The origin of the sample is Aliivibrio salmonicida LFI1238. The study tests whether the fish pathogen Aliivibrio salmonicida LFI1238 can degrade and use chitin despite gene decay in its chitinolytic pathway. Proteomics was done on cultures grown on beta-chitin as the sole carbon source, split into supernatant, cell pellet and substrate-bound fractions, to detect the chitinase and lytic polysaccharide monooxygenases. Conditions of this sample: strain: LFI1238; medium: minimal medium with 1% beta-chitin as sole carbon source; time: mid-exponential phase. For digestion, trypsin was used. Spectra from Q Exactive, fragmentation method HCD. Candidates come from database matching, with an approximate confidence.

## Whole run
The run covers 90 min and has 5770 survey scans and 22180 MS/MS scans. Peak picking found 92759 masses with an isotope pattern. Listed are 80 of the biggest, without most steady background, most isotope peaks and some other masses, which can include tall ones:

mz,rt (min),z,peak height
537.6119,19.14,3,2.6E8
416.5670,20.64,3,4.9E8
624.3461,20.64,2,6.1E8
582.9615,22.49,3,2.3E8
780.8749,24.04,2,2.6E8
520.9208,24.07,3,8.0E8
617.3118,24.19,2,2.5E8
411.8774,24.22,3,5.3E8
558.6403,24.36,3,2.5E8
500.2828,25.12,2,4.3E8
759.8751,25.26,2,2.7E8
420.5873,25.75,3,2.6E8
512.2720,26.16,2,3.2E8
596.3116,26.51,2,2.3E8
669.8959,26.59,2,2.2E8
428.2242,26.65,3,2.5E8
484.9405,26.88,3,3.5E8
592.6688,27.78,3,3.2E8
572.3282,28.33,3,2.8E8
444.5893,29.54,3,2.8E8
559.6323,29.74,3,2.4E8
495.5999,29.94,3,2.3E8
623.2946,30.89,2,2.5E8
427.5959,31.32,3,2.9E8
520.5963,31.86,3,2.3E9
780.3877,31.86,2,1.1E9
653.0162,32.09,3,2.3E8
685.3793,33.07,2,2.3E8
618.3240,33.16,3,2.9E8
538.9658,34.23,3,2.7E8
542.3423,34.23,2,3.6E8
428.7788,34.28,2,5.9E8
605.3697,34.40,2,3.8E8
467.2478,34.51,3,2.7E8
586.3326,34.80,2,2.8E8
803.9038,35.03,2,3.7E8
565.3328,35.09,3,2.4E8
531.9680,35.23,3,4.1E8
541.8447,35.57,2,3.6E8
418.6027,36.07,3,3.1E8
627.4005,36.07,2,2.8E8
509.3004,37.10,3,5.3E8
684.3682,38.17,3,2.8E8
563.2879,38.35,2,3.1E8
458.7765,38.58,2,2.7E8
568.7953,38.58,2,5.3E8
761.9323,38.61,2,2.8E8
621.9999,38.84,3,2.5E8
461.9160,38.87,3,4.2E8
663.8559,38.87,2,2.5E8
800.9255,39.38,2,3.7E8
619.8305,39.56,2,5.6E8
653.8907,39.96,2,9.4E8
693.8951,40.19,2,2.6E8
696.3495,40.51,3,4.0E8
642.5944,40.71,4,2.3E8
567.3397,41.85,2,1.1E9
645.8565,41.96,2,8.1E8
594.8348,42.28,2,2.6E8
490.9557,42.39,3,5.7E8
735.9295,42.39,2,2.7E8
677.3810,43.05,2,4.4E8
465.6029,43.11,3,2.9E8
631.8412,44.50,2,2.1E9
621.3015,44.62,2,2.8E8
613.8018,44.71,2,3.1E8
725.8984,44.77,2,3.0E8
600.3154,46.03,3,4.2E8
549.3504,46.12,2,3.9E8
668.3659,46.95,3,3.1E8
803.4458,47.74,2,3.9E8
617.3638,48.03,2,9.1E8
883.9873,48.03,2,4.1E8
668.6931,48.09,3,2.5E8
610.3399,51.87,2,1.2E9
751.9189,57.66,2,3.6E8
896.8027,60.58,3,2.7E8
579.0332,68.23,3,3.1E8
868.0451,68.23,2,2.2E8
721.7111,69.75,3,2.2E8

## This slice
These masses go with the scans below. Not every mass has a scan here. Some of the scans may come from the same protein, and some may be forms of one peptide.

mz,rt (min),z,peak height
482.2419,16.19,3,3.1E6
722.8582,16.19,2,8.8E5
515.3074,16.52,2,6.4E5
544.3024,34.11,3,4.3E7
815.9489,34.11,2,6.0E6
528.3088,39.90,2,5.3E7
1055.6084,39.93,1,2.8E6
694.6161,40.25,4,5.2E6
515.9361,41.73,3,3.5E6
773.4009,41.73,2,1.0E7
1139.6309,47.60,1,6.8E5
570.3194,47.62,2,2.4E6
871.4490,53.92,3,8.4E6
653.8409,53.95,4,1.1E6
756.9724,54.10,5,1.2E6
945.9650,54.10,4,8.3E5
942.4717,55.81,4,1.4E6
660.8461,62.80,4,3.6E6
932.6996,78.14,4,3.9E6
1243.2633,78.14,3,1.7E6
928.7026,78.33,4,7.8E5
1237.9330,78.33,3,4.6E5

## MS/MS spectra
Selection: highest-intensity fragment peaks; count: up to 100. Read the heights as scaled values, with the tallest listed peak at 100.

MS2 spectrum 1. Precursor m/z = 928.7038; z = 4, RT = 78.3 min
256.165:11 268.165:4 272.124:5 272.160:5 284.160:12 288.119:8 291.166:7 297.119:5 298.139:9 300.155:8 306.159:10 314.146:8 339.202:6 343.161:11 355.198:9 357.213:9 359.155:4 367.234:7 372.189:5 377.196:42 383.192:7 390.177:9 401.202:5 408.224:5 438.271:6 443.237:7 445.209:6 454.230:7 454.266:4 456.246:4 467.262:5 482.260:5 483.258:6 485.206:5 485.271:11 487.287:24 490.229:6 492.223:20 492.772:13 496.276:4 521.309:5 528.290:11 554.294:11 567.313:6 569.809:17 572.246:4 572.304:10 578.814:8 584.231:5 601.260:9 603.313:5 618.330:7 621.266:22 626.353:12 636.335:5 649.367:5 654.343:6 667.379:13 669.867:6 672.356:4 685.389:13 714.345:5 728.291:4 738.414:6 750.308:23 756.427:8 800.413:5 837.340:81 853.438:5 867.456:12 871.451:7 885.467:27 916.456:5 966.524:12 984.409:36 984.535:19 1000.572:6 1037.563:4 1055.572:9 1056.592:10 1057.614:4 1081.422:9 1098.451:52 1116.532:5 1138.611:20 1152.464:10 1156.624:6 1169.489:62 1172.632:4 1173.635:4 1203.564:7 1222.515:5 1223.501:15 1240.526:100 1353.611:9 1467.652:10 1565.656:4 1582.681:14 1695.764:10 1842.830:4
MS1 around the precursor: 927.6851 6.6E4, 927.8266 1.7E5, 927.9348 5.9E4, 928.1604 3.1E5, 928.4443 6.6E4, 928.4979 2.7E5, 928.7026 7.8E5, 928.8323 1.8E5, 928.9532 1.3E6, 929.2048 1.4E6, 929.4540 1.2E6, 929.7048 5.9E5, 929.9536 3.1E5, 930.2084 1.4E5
Proposed peptides:
- LAATQSIAEVATLSAEANQFLDNIAANFSEEDAMR [near certain]
Matched peaks:
256.165  b3
272.124  int(AEA)
272.160  int(SIA)
288.119  int(SAE)
300.155  int(AEV)
306.159  y2
314.146  int(ANQ)
339.202  b4-H2O
343.161  int(LDN)
357.213  b4
359.155  int(SAEA)
372.189  int(AATQ)
377.196  y3
390.177  int(NQF)
401.202  int(SIAE)
456.246  int(LDNI)
467.262  b5-H2O
485.271  b5
490.229  int(FLDN)
492.223  y4
554.294  b6-H2O
572.304  b6
621.266  y5
667.379  b7-H2O
685.389  b7
738.414  b8-H2O
750.308  y6
756.427  b8
837.340  y7
867.456  b9-H2O
885.467  b9
966.524  b10-H2O
984.409  y8
984.535  b10
1037.563  b11-H2O
1055.572  b11
1081.422  y9-NH3
1098.451  y9
1138.611  b12-H2O
1152.464  y10-NH3
1156.624  b12
1169.489  y10
1222.515  y11-H2O
1223.501  y11-NH3
1240.526  y11
1353.611  y12
1467.652  y13
1565.656  y14-NH3
1582.681  y14
1695.764  y15
1842.830  y16
Probable co-eluting peptide: GQPAEFPVTGVIAGWVEALQLMPVGSK, 3+, precursor 927.82. Ions: y3 291.166, y5 487.287, y6 618.330, y11 1172.632

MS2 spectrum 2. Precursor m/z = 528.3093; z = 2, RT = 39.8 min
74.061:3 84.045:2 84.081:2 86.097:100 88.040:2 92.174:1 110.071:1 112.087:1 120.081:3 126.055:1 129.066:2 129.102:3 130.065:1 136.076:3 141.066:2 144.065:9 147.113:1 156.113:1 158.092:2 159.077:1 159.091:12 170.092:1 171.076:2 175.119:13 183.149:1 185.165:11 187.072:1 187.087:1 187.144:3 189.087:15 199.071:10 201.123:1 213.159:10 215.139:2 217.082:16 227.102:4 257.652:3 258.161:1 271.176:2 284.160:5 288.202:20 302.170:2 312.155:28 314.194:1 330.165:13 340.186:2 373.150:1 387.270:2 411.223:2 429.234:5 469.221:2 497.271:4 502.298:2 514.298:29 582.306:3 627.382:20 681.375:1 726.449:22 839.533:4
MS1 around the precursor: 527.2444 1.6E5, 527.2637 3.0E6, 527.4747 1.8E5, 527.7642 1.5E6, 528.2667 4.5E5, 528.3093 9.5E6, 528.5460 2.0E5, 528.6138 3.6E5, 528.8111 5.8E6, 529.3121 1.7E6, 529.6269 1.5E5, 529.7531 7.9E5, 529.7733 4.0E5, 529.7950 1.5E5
Proposed peptides:
- DTIVLPEIR [near certain]
Matched peaks:
74.061  imm T
84.045  imm E-H2O
86.097  imm L/I
88.040  a1
112.087  imm R-NH3
158.092  y1-NH3
175.119  y1
185.165  int(IV-CO)
187.144  int(TI-CO)
189.087  a2
199.071  b2-H2O
213.159  int(IV)
215.139  int(TI)
217.082  b2
227.102  int(PE)
257.652  y4++
271.176  y2-NH3
288.202  y2
302.170  a3
312.155  b3-H2O
314.194  y5++
330.165  b3
340.186  int(LPE)
411.223  b4-H2O
429.234  b4
497.271  y4-NH3
514.298  y4
627.382  y5
726.449  y6
839.533  y7
Probable co-eluting peptide: ADWVLYMR, 2+, precursor 527.26. Ions: b2 187.072, b3 373.150, y3 469.221, y4 582.306, y5 681.375

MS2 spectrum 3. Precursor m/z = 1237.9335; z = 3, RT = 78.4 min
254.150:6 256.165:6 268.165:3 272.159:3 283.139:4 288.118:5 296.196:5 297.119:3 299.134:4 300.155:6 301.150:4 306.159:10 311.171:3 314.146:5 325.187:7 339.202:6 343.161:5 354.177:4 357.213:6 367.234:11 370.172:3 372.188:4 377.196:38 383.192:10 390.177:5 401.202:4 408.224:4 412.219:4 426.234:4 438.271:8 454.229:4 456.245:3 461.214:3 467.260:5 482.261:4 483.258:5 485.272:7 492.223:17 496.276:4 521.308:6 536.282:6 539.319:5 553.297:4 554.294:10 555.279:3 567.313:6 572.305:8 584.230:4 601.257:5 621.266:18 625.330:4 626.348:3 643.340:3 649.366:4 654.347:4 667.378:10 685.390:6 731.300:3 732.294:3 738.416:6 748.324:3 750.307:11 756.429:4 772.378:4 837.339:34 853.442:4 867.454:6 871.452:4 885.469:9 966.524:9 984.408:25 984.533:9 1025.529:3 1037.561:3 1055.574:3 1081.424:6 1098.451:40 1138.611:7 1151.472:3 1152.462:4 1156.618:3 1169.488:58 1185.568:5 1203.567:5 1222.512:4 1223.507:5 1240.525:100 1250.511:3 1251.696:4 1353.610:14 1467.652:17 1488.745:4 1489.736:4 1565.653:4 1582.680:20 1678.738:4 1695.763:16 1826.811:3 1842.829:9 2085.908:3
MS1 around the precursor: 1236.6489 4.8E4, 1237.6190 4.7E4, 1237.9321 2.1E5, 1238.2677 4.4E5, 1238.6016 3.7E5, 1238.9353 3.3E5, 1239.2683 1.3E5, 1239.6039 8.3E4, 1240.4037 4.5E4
Same neutral mass as scan 1, in a different charge state and at about the same time. Shared peaks include that scan's y9, y10, y11, y12, y13, y14, y15 and y16.
Proposed peptides:
- LAATQSIAEVATLSAEANQFLDNIAANFSEEDAMR [near certain]
Matched peaks:
254.150  int(SIA-H2O)
256.165  b3
272.159  int(SIA)
283.139  int(ATQ-H2O)
288.118  int(SAE)
300.155  int(AEV)
301.150  int(ATQ)
306.159  y2
314.146  int(ANQ)
339.202  b4-H2O
343.161  int(LDN)
357.213  b4
372.188  int(AATQ)
377.196  y3
390.177  int(NQF)
401.202  int(SIAE)
456.245  int(LDNI)
461.214  int(ANQF)
467.260  b5-H2O
485.272  b5
492.223  y4
554.294  b6-H2O
555.279  b6-NH3
572.305  b6
621.266  y5
667.378  b7-H2O
685.390  b7
732.294  y6-H2O
738.416  b8-H2O
750.307  y6
756.429  b8
837.339  y7
867.454  b9-H2O
885.469  b9
966.524  b10-H2O
984.408  y8
984.533  b10
1037.561  b11-H2O
1055.574  b11
1081.424  y9-NH3
1098.451  y9
1138.611  b12-H2O
1151.472  y10-H2O
1152.462  y10-NH3
1156.618  b12
1169.488  y10
1222.512  y11-H2O
1223.507  y11-NH3
1240.525  y11
1251.696  b13-H2O
1353.610  y12
1467.652  y13
1565.653  y14-NH3
1582.680  y14
1678.738  y15-NH3
1695.763  y15
1842.829  y16

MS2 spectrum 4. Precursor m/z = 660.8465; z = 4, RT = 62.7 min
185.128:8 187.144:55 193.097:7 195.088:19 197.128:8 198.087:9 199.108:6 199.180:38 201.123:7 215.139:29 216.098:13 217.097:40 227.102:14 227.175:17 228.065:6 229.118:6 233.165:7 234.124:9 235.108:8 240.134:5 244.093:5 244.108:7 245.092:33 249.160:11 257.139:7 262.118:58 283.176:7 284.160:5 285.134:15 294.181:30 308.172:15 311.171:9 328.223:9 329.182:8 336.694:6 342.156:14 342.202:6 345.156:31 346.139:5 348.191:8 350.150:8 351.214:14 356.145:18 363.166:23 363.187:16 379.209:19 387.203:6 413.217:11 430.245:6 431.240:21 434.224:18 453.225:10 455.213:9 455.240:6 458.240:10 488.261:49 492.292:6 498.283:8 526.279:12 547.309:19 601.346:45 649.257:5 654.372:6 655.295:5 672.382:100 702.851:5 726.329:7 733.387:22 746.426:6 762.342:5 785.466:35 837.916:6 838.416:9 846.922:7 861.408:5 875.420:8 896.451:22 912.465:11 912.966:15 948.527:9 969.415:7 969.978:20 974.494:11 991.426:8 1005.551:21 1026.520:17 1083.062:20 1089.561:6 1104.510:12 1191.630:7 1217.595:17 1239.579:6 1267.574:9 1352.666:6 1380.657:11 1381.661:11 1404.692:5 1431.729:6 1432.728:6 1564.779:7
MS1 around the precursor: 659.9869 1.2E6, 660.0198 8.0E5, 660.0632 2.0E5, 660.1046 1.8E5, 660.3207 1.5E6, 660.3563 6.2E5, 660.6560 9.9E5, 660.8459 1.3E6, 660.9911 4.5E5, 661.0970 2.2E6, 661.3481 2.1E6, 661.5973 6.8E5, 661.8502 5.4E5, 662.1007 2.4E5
Proposed peptides:
- FNTILLDFDRDVWGYIALGHFK [near certain]
Matched peaks:
185.128  int(IA)
187.144  int(TI-CO)
195.088  int(GH)
197.128  int(TI-H2O)
198.087  int(NT-H2O)
199.180  int(IL-CO)
201.123  int(LD-CO)
215.139  int(TI)
216.098  int(NT)
227.175  int(IL)
229.118  int(LD)
234.124  a2
244.108  b2-H2O
245.092  b2-NH3
257.139  int(HF-CO)
262.118  b2
285.134  int(HF)
294.181  y2
308.172  int(LGH)
311.171  int(NTI-H2O)
328.223  int(TIL)
329.182  int(NTI)
336.694  y6++
342.156  int(GHF)
342.202  int(LLD)
345.156  b3-H2O
346.139  b3-NH3
348.191  int(YIA)
363.166  b3
379.209  int(ALGH)
431.240  y3
455.240  int(LGHF)
458.240  b4-H2O
488.261  y4
601.346  y5
672.382  y6
785.466  y7
837.916  b14-H2O++
838.416  b14-NH3++
846.922  b14++
912.465  y15++
912.966  y15++ isotope
948.527  y8
969.978  y16++
1005.551  y9
1026.520  y17++
1083.062  y18++
1191.630  y10
1431.729  b12-H2O
1432.728  b12-H2O isotope
Probable co-eluting peptide: GGEPEEVAEAIYWLASEK, 3+, precursor 659.99. Ions: b3 244.093, y3 363.187, y4 434.224, y5 547.309, y6 733.387, y7 896.451, b10 969.415

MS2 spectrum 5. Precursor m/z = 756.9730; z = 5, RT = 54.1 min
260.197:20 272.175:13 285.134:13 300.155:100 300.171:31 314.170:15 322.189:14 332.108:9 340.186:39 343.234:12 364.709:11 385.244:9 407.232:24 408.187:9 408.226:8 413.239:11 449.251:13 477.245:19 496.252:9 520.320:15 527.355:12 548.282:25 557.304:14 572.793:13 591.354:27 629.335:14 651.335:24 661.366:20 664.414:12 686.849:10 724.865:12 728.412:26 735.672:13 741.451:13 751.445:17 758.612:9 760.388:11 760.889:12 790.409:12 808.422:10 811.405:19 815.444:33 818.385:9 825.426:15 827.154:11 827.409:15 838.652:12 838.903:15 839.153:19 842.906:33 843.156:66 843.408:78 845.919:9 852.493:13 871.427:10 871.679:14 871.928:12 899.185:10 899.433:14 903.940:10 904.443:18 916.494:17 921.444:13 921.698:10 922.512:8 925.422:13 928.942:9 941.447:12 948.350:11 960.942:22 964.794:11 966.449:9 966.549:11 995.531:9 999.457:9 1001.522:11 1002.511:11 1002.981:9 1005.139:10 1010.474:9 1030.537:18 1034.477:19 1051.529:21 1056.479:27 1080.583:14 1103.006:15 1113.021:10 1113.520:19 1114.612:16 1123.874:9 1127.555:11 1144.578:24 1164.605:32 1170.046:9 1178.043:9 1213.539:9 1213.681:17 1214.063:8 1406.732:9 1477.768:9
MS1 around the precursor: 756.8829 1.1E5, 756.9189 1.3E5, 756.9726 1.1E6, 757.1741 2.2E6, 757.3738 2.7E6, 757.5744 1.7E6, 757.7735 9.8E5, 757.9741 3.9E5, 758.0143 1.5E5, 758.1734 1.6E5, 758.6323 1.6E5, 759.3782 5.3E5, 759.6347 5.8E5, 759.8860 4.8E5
Proposed peptides:
- VAELPELHAINEFIHFAC[+57.0215]TSEDINNTSHALM[+15.9949]LK [near certain]
Matched peaks:
260.197  y2
300.155  b3
314.170  int(AEL)
322.189  int(LHA)
332.108  int(SED)
340.186  int(ELP)
343.234  y3-CH4SO
364.709  y6++
385.244  a4
407.232  y3
408.226  y7++
413.239  b4
477.245  int(PELH)
520.320  y4
527.355  y5-CH4SO
548.282  int(PELHA)
572.793  y10++
591.354  y5
629.335  y11++
661.366  int(PELHAI)
664.414  y6-CH4SO
686.849  y12++
728.412  y6
735.672  y19+++
751.445  y7-CH4SO
815.444  y7
852.493  y8-CH4SO
916.494  y8
925.422  y16++
928.942  y17-CH4SO++
960.942  y17++
964.794  y25+++
1010.474  y26+++
1030.537  y9
1034.477  y18++
1080.583  y10-CH4SO
1103.006  y19++
1127.555  y10-NH3
1144.578  y10

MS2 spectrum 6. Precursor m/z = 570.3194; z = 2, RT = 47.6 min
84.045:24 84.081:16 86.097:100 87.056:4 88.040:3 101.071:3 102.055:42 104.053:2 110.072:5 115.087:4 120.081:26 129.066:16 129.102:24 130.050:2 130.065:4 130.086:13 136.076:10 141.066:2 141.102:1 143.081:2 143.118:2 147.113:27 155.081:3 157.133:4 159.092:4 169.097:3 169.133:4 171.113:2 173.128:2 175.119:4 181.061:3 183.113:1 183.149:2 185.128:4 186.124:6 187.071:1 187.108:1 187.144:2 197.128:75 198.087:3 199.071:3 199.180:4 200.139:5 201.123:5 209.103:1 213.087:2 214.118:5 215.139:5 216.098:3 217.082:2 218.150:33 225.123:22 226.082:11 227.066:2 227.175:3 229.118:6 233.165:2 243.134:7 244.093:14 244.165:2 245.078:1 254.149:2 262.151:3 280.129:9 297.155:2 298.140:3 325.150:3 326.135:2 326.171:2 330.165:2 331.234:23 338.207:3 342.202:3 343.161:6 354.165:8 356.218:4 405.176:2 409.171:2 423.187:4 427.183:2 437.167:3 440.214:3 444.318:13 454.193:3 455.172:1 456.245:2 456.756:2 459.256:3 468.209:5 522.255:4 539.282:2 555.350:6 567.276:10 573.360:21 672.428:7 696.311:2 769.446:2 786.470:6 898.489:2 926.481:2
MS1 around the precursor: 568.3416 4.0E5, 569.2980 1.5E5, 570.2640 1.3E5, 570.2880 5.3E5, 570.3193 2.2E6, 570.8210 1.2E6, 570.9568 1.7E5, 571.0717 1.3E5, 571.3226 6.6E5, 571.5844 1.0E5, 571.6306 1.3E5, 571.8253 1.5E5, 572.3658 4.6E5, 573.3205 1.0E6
Proposed peptides:
- [-17.0265]-QIENVEILAK [near certain]
Matched peaks:
84.045  a1
84.081  imm K-NH3
86.097  imm L/I
87.056  imm N
101.071  imm Q
102.055  imm E
129.102  y1-H2O
130.086  y1-NH3
147.113  y1
157.133  int(LA-CO)
185.128  int(LA)
186.124  int(NV-CO)
197.128  a2
199.180  int(IL-CO)
200.139  y2-H2O
201.123  y2-NH3
214.118  int(NV)
215.139  int(IE-CO)
216.098  int(EN-CO)
218.150  y2
225.123  b2
226.082  int(EN-H2O)
227.175  int(IL)
229.118  int(VE)
243.134  int(IE)
244.093  int(EN)
325.150  int(ENV-H2O)
326.171  a3
331.234  y3
338.207  int(EIL-H2O)
342.202  int(VEI)
343.161  int(ENV)
354.165  b3
356.218  int(EIL)
440.214  a4
444.318  y4
456.245  int(IENV)
468.209  b4
539.282  a5
555.350  y5-H2O
567.276  b5
573.360  y5
672.428  y6
769.446  y7-NH3
786.470  y7
898.489  y8-NH3

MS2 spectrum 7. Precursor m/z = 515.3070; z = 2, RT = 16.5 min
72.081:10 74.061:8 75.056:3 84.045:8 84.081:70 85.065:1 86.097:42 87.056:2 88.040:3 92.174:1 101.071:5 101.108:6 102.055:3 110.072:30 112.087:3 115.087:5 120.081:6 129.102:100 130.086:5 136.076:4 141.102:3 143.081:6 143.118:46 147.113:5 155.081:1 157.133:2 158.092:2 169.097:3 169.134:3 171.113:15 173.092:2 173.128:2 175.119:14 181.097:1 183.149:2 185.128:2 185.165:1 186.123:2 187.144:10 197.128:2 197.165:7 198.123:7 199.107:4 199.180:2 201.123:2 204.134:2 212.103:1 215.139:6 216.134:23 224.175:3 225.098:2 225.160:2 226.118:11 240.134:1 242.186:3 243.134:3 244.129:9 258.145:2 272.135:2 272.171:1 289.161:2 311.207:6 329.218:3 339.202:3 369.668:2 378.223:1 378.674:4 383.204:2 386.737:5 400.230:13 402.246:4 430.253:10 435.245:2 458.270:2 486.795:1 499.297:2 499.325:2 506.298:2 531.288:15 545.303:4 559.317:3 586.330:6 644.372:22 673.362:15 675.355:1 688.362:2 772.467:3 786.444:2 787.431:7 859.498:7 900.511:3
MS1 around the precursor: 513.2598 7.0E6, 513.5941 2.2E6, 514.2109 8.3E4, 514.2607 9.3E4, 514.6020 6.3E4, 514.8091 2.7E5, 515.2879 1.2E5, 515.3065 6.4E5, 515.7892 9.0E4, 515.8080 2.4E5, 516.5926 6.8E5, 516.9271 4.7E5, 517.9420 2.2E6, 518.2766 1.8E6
Proposed peptides:
- GISKLEINR [near certain]
Matched peaks:
84.045  imm E-H2O
84.081  imm K-NH3
86.097  imm L/I
87.056  imm N
101.108  imm K
102.055  imm E
112.087  imm R-NH3
143.118  a2
158.092  y1-NH3
171.113  b2
175.119  y1
240.134  b3-H2O
258.145  b3
272.135  y2-NH3
289.161  y2
311.207  int(ISK-H2O)
329.218  int(ISK)
378.223  y6-NH3++
386.737  y6++
402.246  y3
430.253  y7++
486.795  y8++
499.325  b5
506.298  p-H2O++
531.288  y4
644.372  y5
772.467  y6
859.498  y7

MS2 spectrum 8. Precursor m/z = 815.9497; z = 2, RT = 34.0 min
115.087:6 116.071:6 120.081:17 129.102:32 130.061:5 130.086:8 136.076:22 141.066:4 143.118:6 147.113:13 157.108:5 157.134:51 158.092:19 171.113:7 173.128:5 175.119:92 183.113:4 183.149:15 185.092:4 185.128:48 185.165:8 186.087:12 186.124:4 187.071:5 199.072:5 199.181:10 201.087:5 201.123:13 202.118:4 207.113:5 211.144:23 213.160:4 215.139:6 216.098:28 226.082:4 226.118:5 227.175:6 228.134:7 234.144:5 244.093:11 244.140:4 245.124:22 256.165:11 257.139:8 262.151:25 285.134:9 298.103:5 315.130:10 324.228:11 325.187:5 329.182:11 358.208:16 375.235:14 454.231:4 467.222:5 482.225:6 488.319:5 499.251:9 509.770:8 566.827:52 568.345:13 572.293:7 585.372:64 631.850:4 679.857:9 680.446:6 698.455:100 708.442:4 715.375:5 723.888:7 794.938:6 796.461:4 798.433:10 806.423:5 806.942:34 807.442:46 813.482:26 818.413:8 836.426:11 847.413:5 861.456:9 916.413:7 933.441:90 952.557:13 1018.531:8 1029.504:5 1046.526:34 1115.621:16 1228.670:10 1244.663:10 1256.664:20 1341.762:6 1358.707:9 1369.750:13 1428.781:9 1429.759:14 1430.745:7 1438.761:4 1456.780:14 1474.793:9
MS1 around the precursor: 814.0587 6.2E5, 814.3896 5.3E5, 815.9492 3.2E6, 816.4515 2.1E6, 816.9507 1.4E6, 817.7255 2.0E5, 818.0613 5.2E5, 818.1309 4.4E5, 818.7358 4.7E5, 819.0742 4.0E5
Proposed peptides:
- ALANEYRDIPLLSR [near certain]
Matched peaks:
136.076  imm Y
157.108  y1-H2O
157.134  a2
158.092  y1-NH3
173.128  int(LS-CO)
175.119  y1
183.113  int(LS-H2O)
183.149  int(IP-CO)
185.128  b2
186.087  int(AN)
199.181  int(LL-CO)
201.123  int(LS)
211.144  int(IP)
216.098  int(NE-CO)
226.082  int(NE-H2O)
227.175  int(LL)
244.093  int(NE)
244.140  y2-H2O
245.124  y2-NH3
256.165  b3
262.151  y2
315.130  int(ANE)
324.228  int(IPL)
358.208  y3-NH3
375.235  y3
467.222  b8++
482.225  b5-NH3
488.319  y4
499.251  b5
566.827  y9++
568.345  y5-NH3
572.293  b10++
585.372  y5
679.857  y11-NH3++
680.446  y6-H2O
698.455  y6
715.375  y12-NH3++
723.888  y12++
796.461  y7-NH3
806.942  p-H2O++
807.442  p-NH3++
813.482  y7
818.413  b7
916.413  b8-NH3
933.441  b8
952.557  y8-NH3
1018.531  a9
1029.504  b9-NH3
1046.526  b9
1115.621  y9-NH3
1228.670  a11
1244.663  y10-NH3
1256.664  b11
1358.707  y11-NH3
1369.750  b12
1428.781  a13
1438.761  b13-H2O
1456.780  b13

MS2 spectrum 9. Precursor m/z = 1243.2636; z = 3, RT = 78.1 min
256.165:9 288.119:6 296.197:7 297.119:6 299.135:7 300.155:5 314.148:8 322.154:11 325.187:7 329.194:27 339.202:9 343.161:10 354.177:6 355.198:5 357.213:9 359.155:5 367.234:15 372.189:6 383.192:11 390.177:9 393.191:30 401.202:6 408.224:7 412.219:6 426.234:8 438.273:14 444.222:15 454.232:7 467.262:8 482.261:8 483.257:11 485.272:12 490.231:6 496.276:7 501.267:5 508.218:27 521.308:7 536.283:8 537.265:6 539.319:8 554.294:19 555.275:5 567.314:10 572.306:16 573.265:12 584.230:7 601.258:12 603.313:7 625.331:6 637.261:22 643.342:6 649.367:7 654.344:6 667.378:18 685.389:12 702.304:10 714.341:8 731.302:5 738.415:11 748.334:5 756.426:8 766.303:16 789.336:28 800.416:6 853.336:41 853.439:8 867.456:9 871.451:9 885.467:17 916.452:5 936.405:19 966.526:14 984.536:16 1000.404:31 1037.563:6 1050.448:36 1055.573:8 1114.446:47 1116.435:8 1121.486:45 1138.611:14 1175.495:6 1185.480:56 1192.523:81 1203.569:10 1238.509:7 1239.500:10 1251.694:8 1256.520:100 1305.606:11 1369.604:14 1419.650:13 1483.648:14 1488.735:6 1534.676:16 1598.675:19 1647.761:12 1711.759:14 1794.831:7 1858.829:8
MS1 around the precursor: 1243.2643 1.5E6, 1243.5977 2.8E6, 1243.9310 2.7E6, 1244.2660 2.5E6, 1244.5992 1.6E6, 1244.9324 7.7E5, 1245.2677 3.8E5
Compared with scan 1, the neutral mass is about 15.98 Da heavier. The peaks in common include scan 1's b4, b5, b6, b7, b8, b9, b10 and b11. Shifted by that mass: scan 1's y4 to 508.218, y5 to 637.261, y6 to 766.303, y7 to 853.336, y8 to 1000.404.
Proposed peptides:
- LAATQSIAEVATLSAEANQFLDNIAANFSEEDAM[+15.9949]R [near certain]
Matched peaks:
256.165  b3
288.119  int(SAE)
300.155  int(AEV)
314.148  int(ANQ)
322.154  y2
329.194  y3-CH4SO
339.202  b4-H2O
343.161  int(LDN)
357.213  b4
359.155  int(SAEA)
372.189  int(AATQ)
390.177  int(NQF)
393.191  y3
401.202  int(SIAE)
444.222  y4-CH4SO
467.262  b5-H2O
485.272  b5
490.231  int(FLDN)
508.218  y4
554.294  b6-H2O
555.275  b6-NH3
572.306  b6
573.265  y5-CH4SO
637.261  y5
667.378  b7-H2O
685.389  b7
702.304  y6-CH4SO
738.415  b8-H2O
756.426  b8
766.303  y6
789.336  y7-CH4SO
853.336  y7
867.456  b9-H2O
885.467  b9
936.405  y8-CH4SO
966.526  b10-H2O
984.536  b10
1000.404  y8
1037.563  b11-H2O
1050.448  y9-CH4SO
1055.573  b11
1114.446  y9
1121.486  y10-CH4SO
1138.611  b12-H2O
1185.480  y10
1192.523  y11-CH4SO
1238.509  y11-H2O
1239.500  y11-NH3
1251.694  b13-H2O
1256.520  y11
1305.606  y12-CH4SO
1369.604  y12
1419.650  y13-CH4SO
1483.648  y13
1534.676  y14-CH4SO
1598.675  y14
1647.761  y15-CH4SO
1711.759  y15
1794.831  y16-CH4SO
1858.829  y16

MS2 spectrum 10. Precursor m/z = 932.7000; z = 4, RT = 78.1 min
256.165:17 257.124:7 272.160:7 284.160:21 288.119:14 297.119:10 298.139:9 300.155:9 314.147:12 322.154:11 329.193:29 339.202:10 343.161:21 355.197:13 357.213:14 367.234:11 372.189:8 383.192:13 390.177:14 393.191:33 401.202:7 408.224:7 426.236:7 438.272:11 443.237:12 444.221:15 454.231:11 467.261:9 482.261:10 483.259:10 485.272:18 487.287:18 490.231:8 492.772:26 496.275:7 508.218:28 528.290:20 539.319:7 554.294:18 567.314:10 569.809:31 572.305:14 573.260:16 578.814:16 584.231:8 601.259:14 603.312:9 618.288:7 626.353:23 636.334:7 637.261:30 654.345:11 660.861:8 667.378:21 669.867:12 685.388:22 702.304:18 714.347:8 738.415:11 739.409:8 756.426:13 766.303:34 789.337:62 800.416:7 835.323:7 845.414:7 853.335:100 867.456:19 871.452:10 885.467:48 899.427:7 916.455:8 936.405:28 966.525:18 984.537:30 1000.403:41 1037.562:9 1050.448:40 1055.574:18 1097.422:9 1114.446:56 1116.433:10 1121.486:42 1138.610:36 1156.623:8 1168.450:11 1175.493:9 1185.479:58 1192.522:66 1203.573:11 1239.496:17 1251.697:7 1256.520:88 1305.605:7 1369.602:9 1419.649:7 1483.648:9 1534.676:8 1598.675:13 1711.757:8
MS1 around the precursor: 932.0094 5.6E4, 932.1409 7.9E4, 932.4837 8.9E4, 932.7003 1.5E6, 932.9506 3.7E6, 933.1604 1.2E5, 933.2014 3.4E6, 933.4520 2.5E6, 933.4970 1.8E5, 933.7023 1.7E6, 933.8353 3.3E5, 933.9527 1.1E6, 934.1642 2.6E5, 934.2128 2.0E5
Same neutral mass as scan 9, in a different charge state and at about the same time. The peaks in common include scan 9's y8, y9, y10, y11, y12, y13, y14 and y15.
Proposed peptides:
- LAATQSIAEVATLSAEANQFLDNIAANFSEEDAM[+15.9949]R [near certain]
Matched peaks:
256.165  b3
257.124  int(AAN)
272.160  int(SIA)
288.119  int(SAE)
300.155  int(AEV)
314.147  int(ANQ)
322.154  y2
329.193  y3-CH4SO
339.202  b4-H2O
343.161  int(LDN)
357.213  b4
372.189  int(AATQ)
390.177  int(NQF)
393.191  y3
401.202  int(SIAE)
444.221  y4-CH4SO
467.261  b5-H2O
485.272  b5
490.231  int(FLDN)
508.218  y4
554.294  b6-H2O
572.305  b6
573.260  y5-CH4SO
637.261  y5
667.378  b7-H2O
685.388  b7
702.304  y6-CH4SO
738.415  b8-H2O
756.426  b8
766.303  y6
789.337  y7-CH4SO
835.323  y7-H2O
853.335  y7
867.456  b9-H2O
885.467  b9
936.405  y8-CH4SO
966.525  b10-H2O
984.537  b10
1000.403  y8
1037.562  b11-H2O
1050.448  y9-CH4SO
1055.574  b11
1097.422  y9-NH3
1114.446  y9
1121.486  y10-CH4SO
1138.610  b12-H2O
1156.623  b12
1168.450  y10-NH3
1185.479  y10
1192.522  y11-CH4SO
1239.496  y11-NH3
1251.697  b13-H2O
1256.520  y11
1305.605  y12-CH4SO
1369.602  y12
1419.649  y13-CH4SO
1483.648  y13
1534.676  y14-CH4SO
1598.675  y14
1711.757  y15

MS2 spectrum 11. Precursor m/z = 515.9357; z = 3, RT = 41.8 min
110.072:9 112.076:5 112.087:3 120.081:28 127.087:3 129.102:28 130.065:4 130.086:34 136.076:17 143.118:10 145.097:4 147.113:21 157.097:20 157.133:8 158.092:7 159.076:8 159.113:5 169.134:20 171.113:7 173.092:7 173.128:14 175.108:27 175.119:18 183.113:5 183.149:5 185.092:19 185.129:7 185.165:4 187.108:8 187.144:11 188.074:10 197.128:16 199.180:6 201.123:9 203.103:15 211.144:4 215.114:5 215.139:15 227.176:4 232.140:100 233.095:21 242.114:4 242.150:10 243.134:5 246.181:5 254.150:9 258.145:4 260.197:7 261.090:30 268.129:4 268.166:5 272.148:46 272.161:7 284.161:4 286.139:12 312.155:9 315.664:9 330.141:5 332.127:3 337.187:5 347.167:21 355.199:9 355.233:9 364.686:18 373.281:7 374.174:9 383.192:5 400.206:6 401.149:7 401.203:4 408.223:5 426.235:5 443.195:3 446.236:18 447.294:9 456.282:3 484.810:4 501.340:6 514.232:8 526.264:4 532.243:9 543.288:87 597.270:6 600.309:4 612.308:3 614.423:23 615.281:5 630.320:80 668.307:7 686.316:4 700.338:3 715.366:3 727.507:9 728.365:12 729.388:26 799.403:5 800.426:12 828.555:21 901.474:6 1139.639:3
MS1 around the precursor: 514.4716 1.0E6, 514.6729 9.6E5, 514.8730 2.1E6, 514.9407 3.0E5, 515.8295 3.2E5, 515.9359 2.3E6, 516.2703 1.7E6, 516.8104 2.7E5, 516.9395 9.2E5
Proposed peptides:
- MELSALTAVSPVDGR [near certain]
Matched peaks:
112.087  imm R-NH3
143.118  int(AV-CO)
145.097  int(TA-CO)
157.097  int(SP-CO)
157.133  int(AL-CO)
158.092  y1-NH3
159.076  int(SA)
159.113  int(VS-CO)
169.134  int(PV-CO)
171.113  int(AV)
173.092  int(TA)
173.128  int(LS-CO)
175.119  y1
183.113  int(LS-H2O)
185.092  int(SP)
185.129  int(AL)
187.108  int(VS)
187.144  int(LT-CO)
197.128  int(PV)
201.123  int(LS)
215.114  y2-NH3
215.139  int(LT)
232.140  y2
233.095  a2
243.134  int(EL)
254.150  int(LSA-H2O)
258.145  int(AVS)
261.090  b2
272.148  y5++
272.161  int(LSA)
284.161  int(VSP)
312.155  int(PVD)
315.664  y6++
330.141  y3-NH3
347.167  y3
355.199  int(AVSP)
374.174  b3
401.203  int(ELSA)
443.195  b4-H2O
446.236  y4
514.232  b5-H2O
526.264  y5-NH3
532.243  b5
543.288  y5
612.308  y6-H2O
630.320  y6
728.365  b7-H2O
729.388  y7
799.403  b8-H2O
800.426  y8
901.474  y9
Probable co-eluting peptide: TTTILQLLK, 2+, precursor 515.83. Ions: y1 147.113, b2 203.103, y2 260.197, y3 373.281, y4 501.340, y5 614.423, y6 727.507, y7 828.555

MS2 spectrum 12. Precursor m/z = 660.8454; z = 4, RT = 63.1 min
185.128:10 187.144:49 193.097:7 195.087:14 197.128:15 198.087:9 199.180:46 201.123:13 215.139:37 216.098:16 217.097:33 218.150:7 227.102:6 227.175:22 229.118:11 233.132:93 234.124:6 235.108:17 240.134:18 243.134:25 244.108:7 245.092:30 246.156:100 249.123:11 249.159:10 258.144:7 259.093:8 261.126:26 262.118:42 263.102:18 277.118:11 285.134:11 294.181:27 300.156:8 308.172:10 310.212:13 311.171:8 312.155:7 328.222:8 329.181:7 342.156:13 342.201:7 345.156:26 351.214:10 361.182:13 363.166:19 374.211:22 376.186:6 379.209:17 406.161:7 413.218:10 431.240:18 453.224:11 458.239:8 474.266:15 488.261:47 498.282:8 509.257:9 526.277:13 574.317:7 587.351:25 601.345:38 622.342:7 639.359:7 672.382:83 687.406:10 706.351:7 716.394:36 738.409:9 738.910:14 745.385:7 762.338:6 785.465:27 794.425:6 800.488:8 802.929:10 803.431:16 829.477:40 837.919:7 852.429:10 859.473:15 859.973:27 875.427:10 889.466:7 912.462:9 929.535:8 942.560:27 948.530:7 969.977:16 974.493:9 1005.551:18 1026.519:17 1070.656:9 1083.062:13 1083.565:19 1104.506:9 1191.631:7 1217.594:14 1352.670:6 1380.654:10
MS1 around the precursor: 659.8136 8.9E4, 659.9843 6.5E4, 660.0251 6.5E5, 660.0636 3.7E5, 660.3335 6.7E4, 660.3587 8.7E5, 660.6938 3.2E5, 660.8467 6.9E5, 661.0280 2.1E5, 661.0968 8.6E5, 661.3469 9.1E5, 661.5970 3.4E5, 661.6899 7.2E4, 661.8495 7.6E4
Same precursor as scan 4 and at about the same time. Recurring here: scan 4's y7, y8, y9, y10, y15++, y16++, y17++ and y18++.
Proposed peptides:
- FNTILLDFDRDVWGYIALGHFK [near certain]
Matched peaks:
234.124  a2
244.108  b2-H2O
245.092  b2-NH3
262.118  b2
294.181  y2
308.172  int(LGH)
310.212  int(TIL-H2O)
311.171  int(NTI-H2O)
328.222  int(TIL)
329.181  int(NTI)
342.156  int(GHF)
342.201  int(LLD)
345.156  b3-H2O
363.166  b3
376.186  int(LDF)
379.209  int(ALGH)
431.240  y3
458.239  b4-H2O
488.261  y4
601.345  y5
672.382  y6
785.465  y7
837.919  b14-H2O++
912.462  y15++
948.530  y8
969.977  y16++
1005.551  y9
1026.519  y17++
1083.062  y18++
1083.565  y18++ isotope
1191.631  y10

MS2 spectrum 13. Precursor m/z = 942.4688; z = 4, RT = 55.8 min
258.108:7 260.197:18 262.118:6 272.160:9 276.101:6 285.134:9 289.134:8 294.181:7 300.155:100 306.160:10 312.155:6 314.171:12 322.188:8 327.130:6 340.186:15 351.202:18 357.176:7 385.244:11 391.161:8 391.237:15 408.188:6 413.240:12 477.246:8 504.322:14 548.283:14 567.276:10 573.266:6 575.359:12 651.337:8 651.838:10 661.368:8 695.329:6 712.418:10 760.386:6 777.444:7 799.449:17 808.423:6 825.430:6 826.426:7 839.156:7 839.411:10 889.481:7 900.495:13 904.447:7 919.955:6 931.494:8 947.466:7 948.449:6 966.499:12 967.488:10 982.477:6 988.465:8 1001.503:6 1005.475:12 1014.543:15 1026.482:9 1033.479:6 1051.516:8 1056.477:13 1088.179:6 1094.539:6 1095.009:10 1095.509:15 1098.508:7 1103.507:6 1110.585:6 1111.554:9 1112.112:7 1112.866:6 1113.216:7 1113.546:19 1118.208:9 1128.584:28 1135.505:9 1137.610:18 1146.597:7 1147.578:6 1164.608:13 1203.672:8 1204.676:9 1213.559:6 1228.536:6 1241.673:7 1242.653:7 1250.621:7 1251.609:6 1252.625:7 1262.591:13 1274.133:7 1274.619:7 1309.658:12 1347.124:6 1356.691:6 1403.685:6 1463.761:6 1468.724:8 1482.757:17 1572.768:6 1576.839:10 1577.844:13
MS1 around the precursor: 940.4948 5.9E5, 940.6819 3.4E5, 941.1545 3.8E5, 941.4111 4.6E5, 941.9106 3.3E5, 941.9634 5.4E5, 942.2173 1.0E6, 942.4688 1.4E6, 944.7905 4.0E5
Proposed peptides:
- VAELPELHAINEFIHFAC[+57.0215]TSEDINNTSHALMLK picked at isotope +2 [near certain]
Matched peaks:
260.197  y2
272.160  a3
300.155  b3
314.171  int(AEL)
322.188  int(LHA)
340.186  int(ELP)
357.176  int(INE)
385.244  a4
391.161  int(NEF)
391.237  y3
413.240  b4
477.246  int(PELH)
504.322  y4
548.283  int(PELHA)
575.359  y5
661.368  int(PELHAI)
712.418  y6
799.449  y7
889.481  b8
900.495  y8
966.499  b17++
1014.543  y9
1026.482  y18++
1095.009  y19++
1095.509  y19++ isotope
1111.554  y10-NH3
1118.208  y29+++
1128.584  y10
1241.673  y11
1262.591  b22++
1356.691  y12
1463.761  b13
1572.768  y14
1576.839  b14
1577.844  b14 isotope

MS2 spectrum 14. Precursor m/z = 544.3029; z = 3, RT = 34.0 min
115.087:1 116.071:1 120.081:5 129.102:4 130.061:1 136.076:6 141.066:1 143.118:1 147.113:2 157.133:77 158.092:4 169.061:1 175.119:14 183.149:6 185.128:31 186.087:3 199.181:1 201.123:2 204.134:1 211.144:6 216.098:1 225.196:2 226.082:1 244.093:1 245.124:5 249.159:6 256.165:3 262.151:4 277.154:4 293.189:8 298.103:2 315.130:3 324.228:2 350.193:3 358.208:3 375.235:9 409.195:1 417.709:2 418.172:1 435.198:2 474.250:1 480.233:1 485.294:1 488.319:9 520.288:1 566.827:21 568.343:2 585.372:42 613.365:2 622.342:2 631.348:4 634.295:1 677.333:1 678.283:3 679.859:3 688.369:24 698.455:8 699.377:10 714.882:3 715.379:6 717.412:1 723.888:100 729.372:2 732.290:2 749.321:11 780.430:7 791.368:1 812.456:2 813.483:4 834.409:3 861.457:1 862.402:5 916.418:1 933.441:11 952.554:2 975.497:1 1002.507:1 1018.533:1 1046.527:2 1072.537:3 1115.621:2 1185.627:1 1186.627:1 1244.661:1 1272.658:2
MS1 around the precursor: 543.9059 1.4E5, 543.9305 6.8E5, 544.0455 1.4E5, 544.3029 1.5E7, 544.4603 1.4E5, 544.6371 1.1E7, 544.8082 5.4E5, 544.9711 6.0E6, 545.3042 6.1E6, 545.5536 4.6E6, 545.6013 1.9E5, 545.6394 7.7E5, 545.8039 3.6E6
Same neutral mass as scan 8, in a different charge state and at about the same time. Shared peaks include that scan's y2, y3, y4, y5, y6, y7, y9++ and y12++.
Proposed peptides:
- ALANEYRDIPLLSR [near certain]
Matched peaks:
136.076  imm Y
157.133  a2
158.092  y1-NH3
175.119  y1
183.149  int(IP-CO)
185.128  b2
186.087  int(AN)
201.123  int(LS)
211.144  int(IP)
216.098  int(NE-CO)
226.082  int(NE-H2O)
244.093  int(NE)
245.124  y2-NH3
256.165  b3
262.151  y2
293.189  y5++
315.130  int(ANE)
324.228  int(IPL)
358.208  y3-NH3
375.235  y3
435.198  int(YRD)
485.294  y8++
488.319  y4
566.827  y9++
568.343  y5-NH3
585.372  y5
622.342  y10-H2O++
631.348  y10++
679.859  y11-NH3++
688.369  y11++
698.455  y6
714.882  y12-H2O++
715.379  y12-NH3++
723.888  y12++
780.430  y13++
813.483  y7
916.418  b8-NH3
933.441  b8
952.554  y8-NH3
1018.533  a9
1046.527  b9
1115.621  y9-NH3
1244.661  y10-NH3

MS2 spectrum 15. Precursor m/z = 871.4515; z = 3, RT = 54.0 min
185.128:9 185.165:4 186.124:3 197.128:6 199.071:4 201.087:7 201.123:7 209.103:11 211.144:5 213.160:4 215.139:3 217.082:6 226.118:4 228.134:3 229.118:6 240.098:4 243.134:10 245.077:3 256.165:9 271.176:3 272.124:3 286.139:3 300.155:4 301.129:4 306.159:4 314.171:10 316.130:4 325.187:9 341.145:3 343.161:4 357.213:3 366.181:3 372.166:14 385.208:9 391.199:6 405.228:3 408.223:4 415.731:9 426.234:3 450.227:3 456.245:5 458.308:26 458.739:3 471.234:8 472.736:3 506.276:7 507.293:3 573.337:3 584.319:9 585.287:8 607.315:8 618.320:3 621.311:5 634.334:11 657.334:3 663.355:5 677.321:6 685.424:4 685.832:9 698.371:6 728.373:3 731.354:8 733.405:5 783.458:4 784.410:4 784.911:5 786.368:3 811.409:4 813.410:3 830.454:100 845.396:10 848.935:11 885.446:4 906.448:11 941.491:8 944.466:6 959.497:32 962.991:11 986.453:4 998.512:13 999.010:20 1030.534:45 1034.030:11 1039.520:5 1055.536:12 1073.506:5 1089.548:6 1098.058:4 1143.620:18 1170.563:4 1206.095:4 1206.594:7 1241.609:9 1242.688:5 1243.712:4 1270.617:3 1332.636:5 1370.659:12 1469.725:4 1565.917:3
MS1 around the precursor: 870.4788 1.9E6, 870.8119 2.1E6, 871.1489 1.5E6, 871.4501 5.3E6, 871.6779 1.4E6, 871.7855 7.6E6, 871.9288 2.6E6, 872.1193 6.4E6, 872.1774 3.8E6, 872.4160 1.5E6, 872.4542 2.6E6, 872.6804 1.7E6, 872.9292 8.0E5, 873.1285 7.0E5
Proposed peptides:
- AALEAELDKNWEVLAEPVQTVMR [near certain]
Matched peaks:
185.128  int(AL)
185.165  int(VL-CO)
197.128  int(PV)
201.087  int(EA)
201.123  int(TV)
213.160  int(VL)
215.139  int(LE-CO)
228.134  int(VQ)
229.118  int(LD)
243.134  int(LE)
256.165  b3
301.129  int(NW)
306.159  y2
314.171  int(ALE)
316.130  int(WE)
325.187  int(PVQ)
357.213  a4
385.208  b4
405.228  y3
415.731  y7++
426.234  int(PVQT)
456.245  b5
506.276  y4
585.287  b6
621.311  b11++
634.334  y5
677.321  b12-NH3++
685.832  b12++
698.371  b7
733.405  y6
830.454  y7
941.491  b9
959.497  y8
1030.534  y9
1055.536  b10
1143.620  y10
1241.609  b11
1242.688  y11
1370.659  b12
1469.725  b13
Probable co-eluting peptide: AHYVLM[+15.9949]NVESEQAAIDELETAFRYNDAVLR, 4+, precursor 871.68. Ions: b2 209.103, b3 372.166, y4 458.308, b4 471.234, y5 573.337, b5 584.319, b6 731.354, b7 845.396, b8 944.466, b9 1073.506

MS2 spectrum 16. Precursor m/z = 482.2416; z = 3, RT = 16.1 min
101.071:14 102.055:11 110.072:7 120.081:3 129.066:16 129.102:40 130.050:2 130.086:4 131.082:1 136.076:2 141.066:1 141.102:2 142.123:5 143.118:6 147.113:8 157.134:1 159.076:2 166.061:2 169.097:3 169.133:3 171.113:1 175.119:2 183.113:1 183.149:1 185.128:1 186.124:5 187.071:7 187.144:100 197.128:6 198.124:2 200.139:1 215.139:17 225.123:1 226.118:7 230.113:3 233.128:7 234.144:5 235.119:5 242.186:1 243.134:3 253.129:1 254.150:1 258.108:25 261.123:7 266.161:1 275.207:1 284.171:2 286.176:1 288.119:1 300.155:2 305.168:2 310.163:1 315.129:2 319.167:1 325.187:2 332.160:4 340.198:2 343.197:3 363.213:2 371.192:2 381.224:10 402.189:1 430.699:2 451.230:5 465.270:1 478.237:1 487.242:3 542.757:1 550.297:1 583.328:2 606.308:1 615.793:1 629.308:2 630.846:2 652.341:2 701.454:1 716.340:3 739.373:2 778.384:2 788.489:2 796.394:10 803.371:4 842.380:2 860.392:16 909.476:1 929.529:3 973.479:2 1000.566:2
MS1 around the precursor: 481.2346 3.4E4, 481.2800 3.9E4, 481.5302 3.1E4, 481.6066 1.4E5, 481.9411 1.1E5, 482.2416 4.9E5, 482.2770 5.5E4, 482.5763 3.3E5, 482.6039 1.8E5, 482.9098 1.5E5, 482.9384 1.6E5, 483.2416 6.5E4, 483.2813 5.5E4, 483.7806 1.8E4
Proposed peptides:
- TIAGEIGSSTM[+15.9949]PHK [near certain]
Matched peaks:
101.071  int(AG-CO)
102.055  imm E
110.072  imm H
129.066  int(AG)
129.102  y1-H2O
130.086  y1-NH3
143.118  int(IG-CO)
147.113  y1
157.134  int(IA-CO)
159.076  int(GE-CO)
171.113  int(IG)
185.128  int(IA)
187.071  int(GE)
187.144  a2
197.128  b2-H2O
215.139  b2
225.123  int(EI-H2O)
235.119  int(PH)
243.134  int(EI)
258.108  int(AGE)
266.161  y2-H2O
284.171  y2
286.176  b3
300.155  int(GEI)
325.187  b4-H2O
343.197  b4
363.213  y3-H2O
371.192  int(IAGE)
381.224  y3
402.189  y7++
430.699  y8++
478.237  y9-H2O++
487.242  y9++
542.757  y10-H2O++
615.793  y12++
629.308  y5
652.341  y6-CH4SO
716.340  y6
739.373  y7-CH4SO
796.394  y8-CH4SO
803.371  y7
842.380  y8-H2O
860.392  y8
909.476  y9-CH4SO
973.479  y9

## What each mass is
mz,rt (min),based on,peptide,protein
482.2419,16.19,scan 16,TIAGEIGSSTM[+15.9949]PHK,purB
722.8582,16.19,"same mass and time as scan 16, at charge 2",TIAGEIGSSTM[+15.9949]PHK,purB
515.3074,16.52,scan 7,GISKLEINR,purB
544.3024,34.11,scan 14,ALANEYRDIPLLSR,purB
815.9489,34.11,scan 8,ALANEYRDIPLLSR,purB
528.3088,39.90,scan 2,DTIVLPEIR,purB
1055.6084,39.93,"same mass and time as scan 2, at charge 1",DTIVLPEIR,purB
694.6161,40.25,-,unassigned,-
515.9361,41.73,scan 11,MELSALTAVSPVDGR,purB
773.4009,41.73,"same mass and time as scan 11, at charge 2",MELSALTAVSPVDGR,purB
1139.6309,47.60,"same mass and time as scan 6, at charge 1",[-17.0265]-QIENVEILAK,purB
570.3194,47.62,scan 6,[-17.0265]-QIENVEILAK,purB
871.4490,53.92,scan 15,AALEAELDKNWEVLAEPVQTVMR,purB
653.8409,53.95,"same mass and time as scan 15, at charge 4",AALEAELDKNWEVLAEPVQTVMR,purB
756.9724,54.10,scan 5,VAELPELHAINEFIHFAC[+57.0215]TSEDINNTSHALM[+15.9949]LK,purB
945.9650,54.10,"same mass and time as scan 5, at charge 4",VAELPELHAINEFIHFAC[+57.0215]TSEDINNTSHALM[+15.9949]LK,purB
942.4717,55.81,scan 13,VAELPELHAINEFIHFAC[+57.0215]TSEDINNTSHALMLK picked at isotope +2,purB
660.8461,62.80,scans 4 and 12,FNTILLDFDRDVWGYIALGHFK,purB
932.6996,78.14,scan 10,LAATQSIAEVATLSAEANQFLDNIAANFSEEDAM[+15.9949]R,purB
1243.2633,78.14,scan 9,LAATQSIAEVATLSAEANQFLDNIAANFSEEDAM[+15.9949]R,purB
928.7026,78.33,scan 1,LAATQSIAEVATLSAEANQFLDNIAANFSEEDAMR,purB
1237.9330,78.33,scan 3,LAATQSIAEVATLSAEANQFLDNIAANFSEEDAMR,purB

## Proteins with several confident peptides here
- Scans 1, 2, 3, 4, 5, 6, 7, 8, 9, 10, 11, 12, 13, 14, 15 and 16: 10 peptides of Adenylosuccinate lyase (purB, B6EIL0). These scans cover residues 1-15, 47-81, 104-136, 140-148, 156-169, 197-206, 265-286, 289-302 and 364-395 of its 456 residues.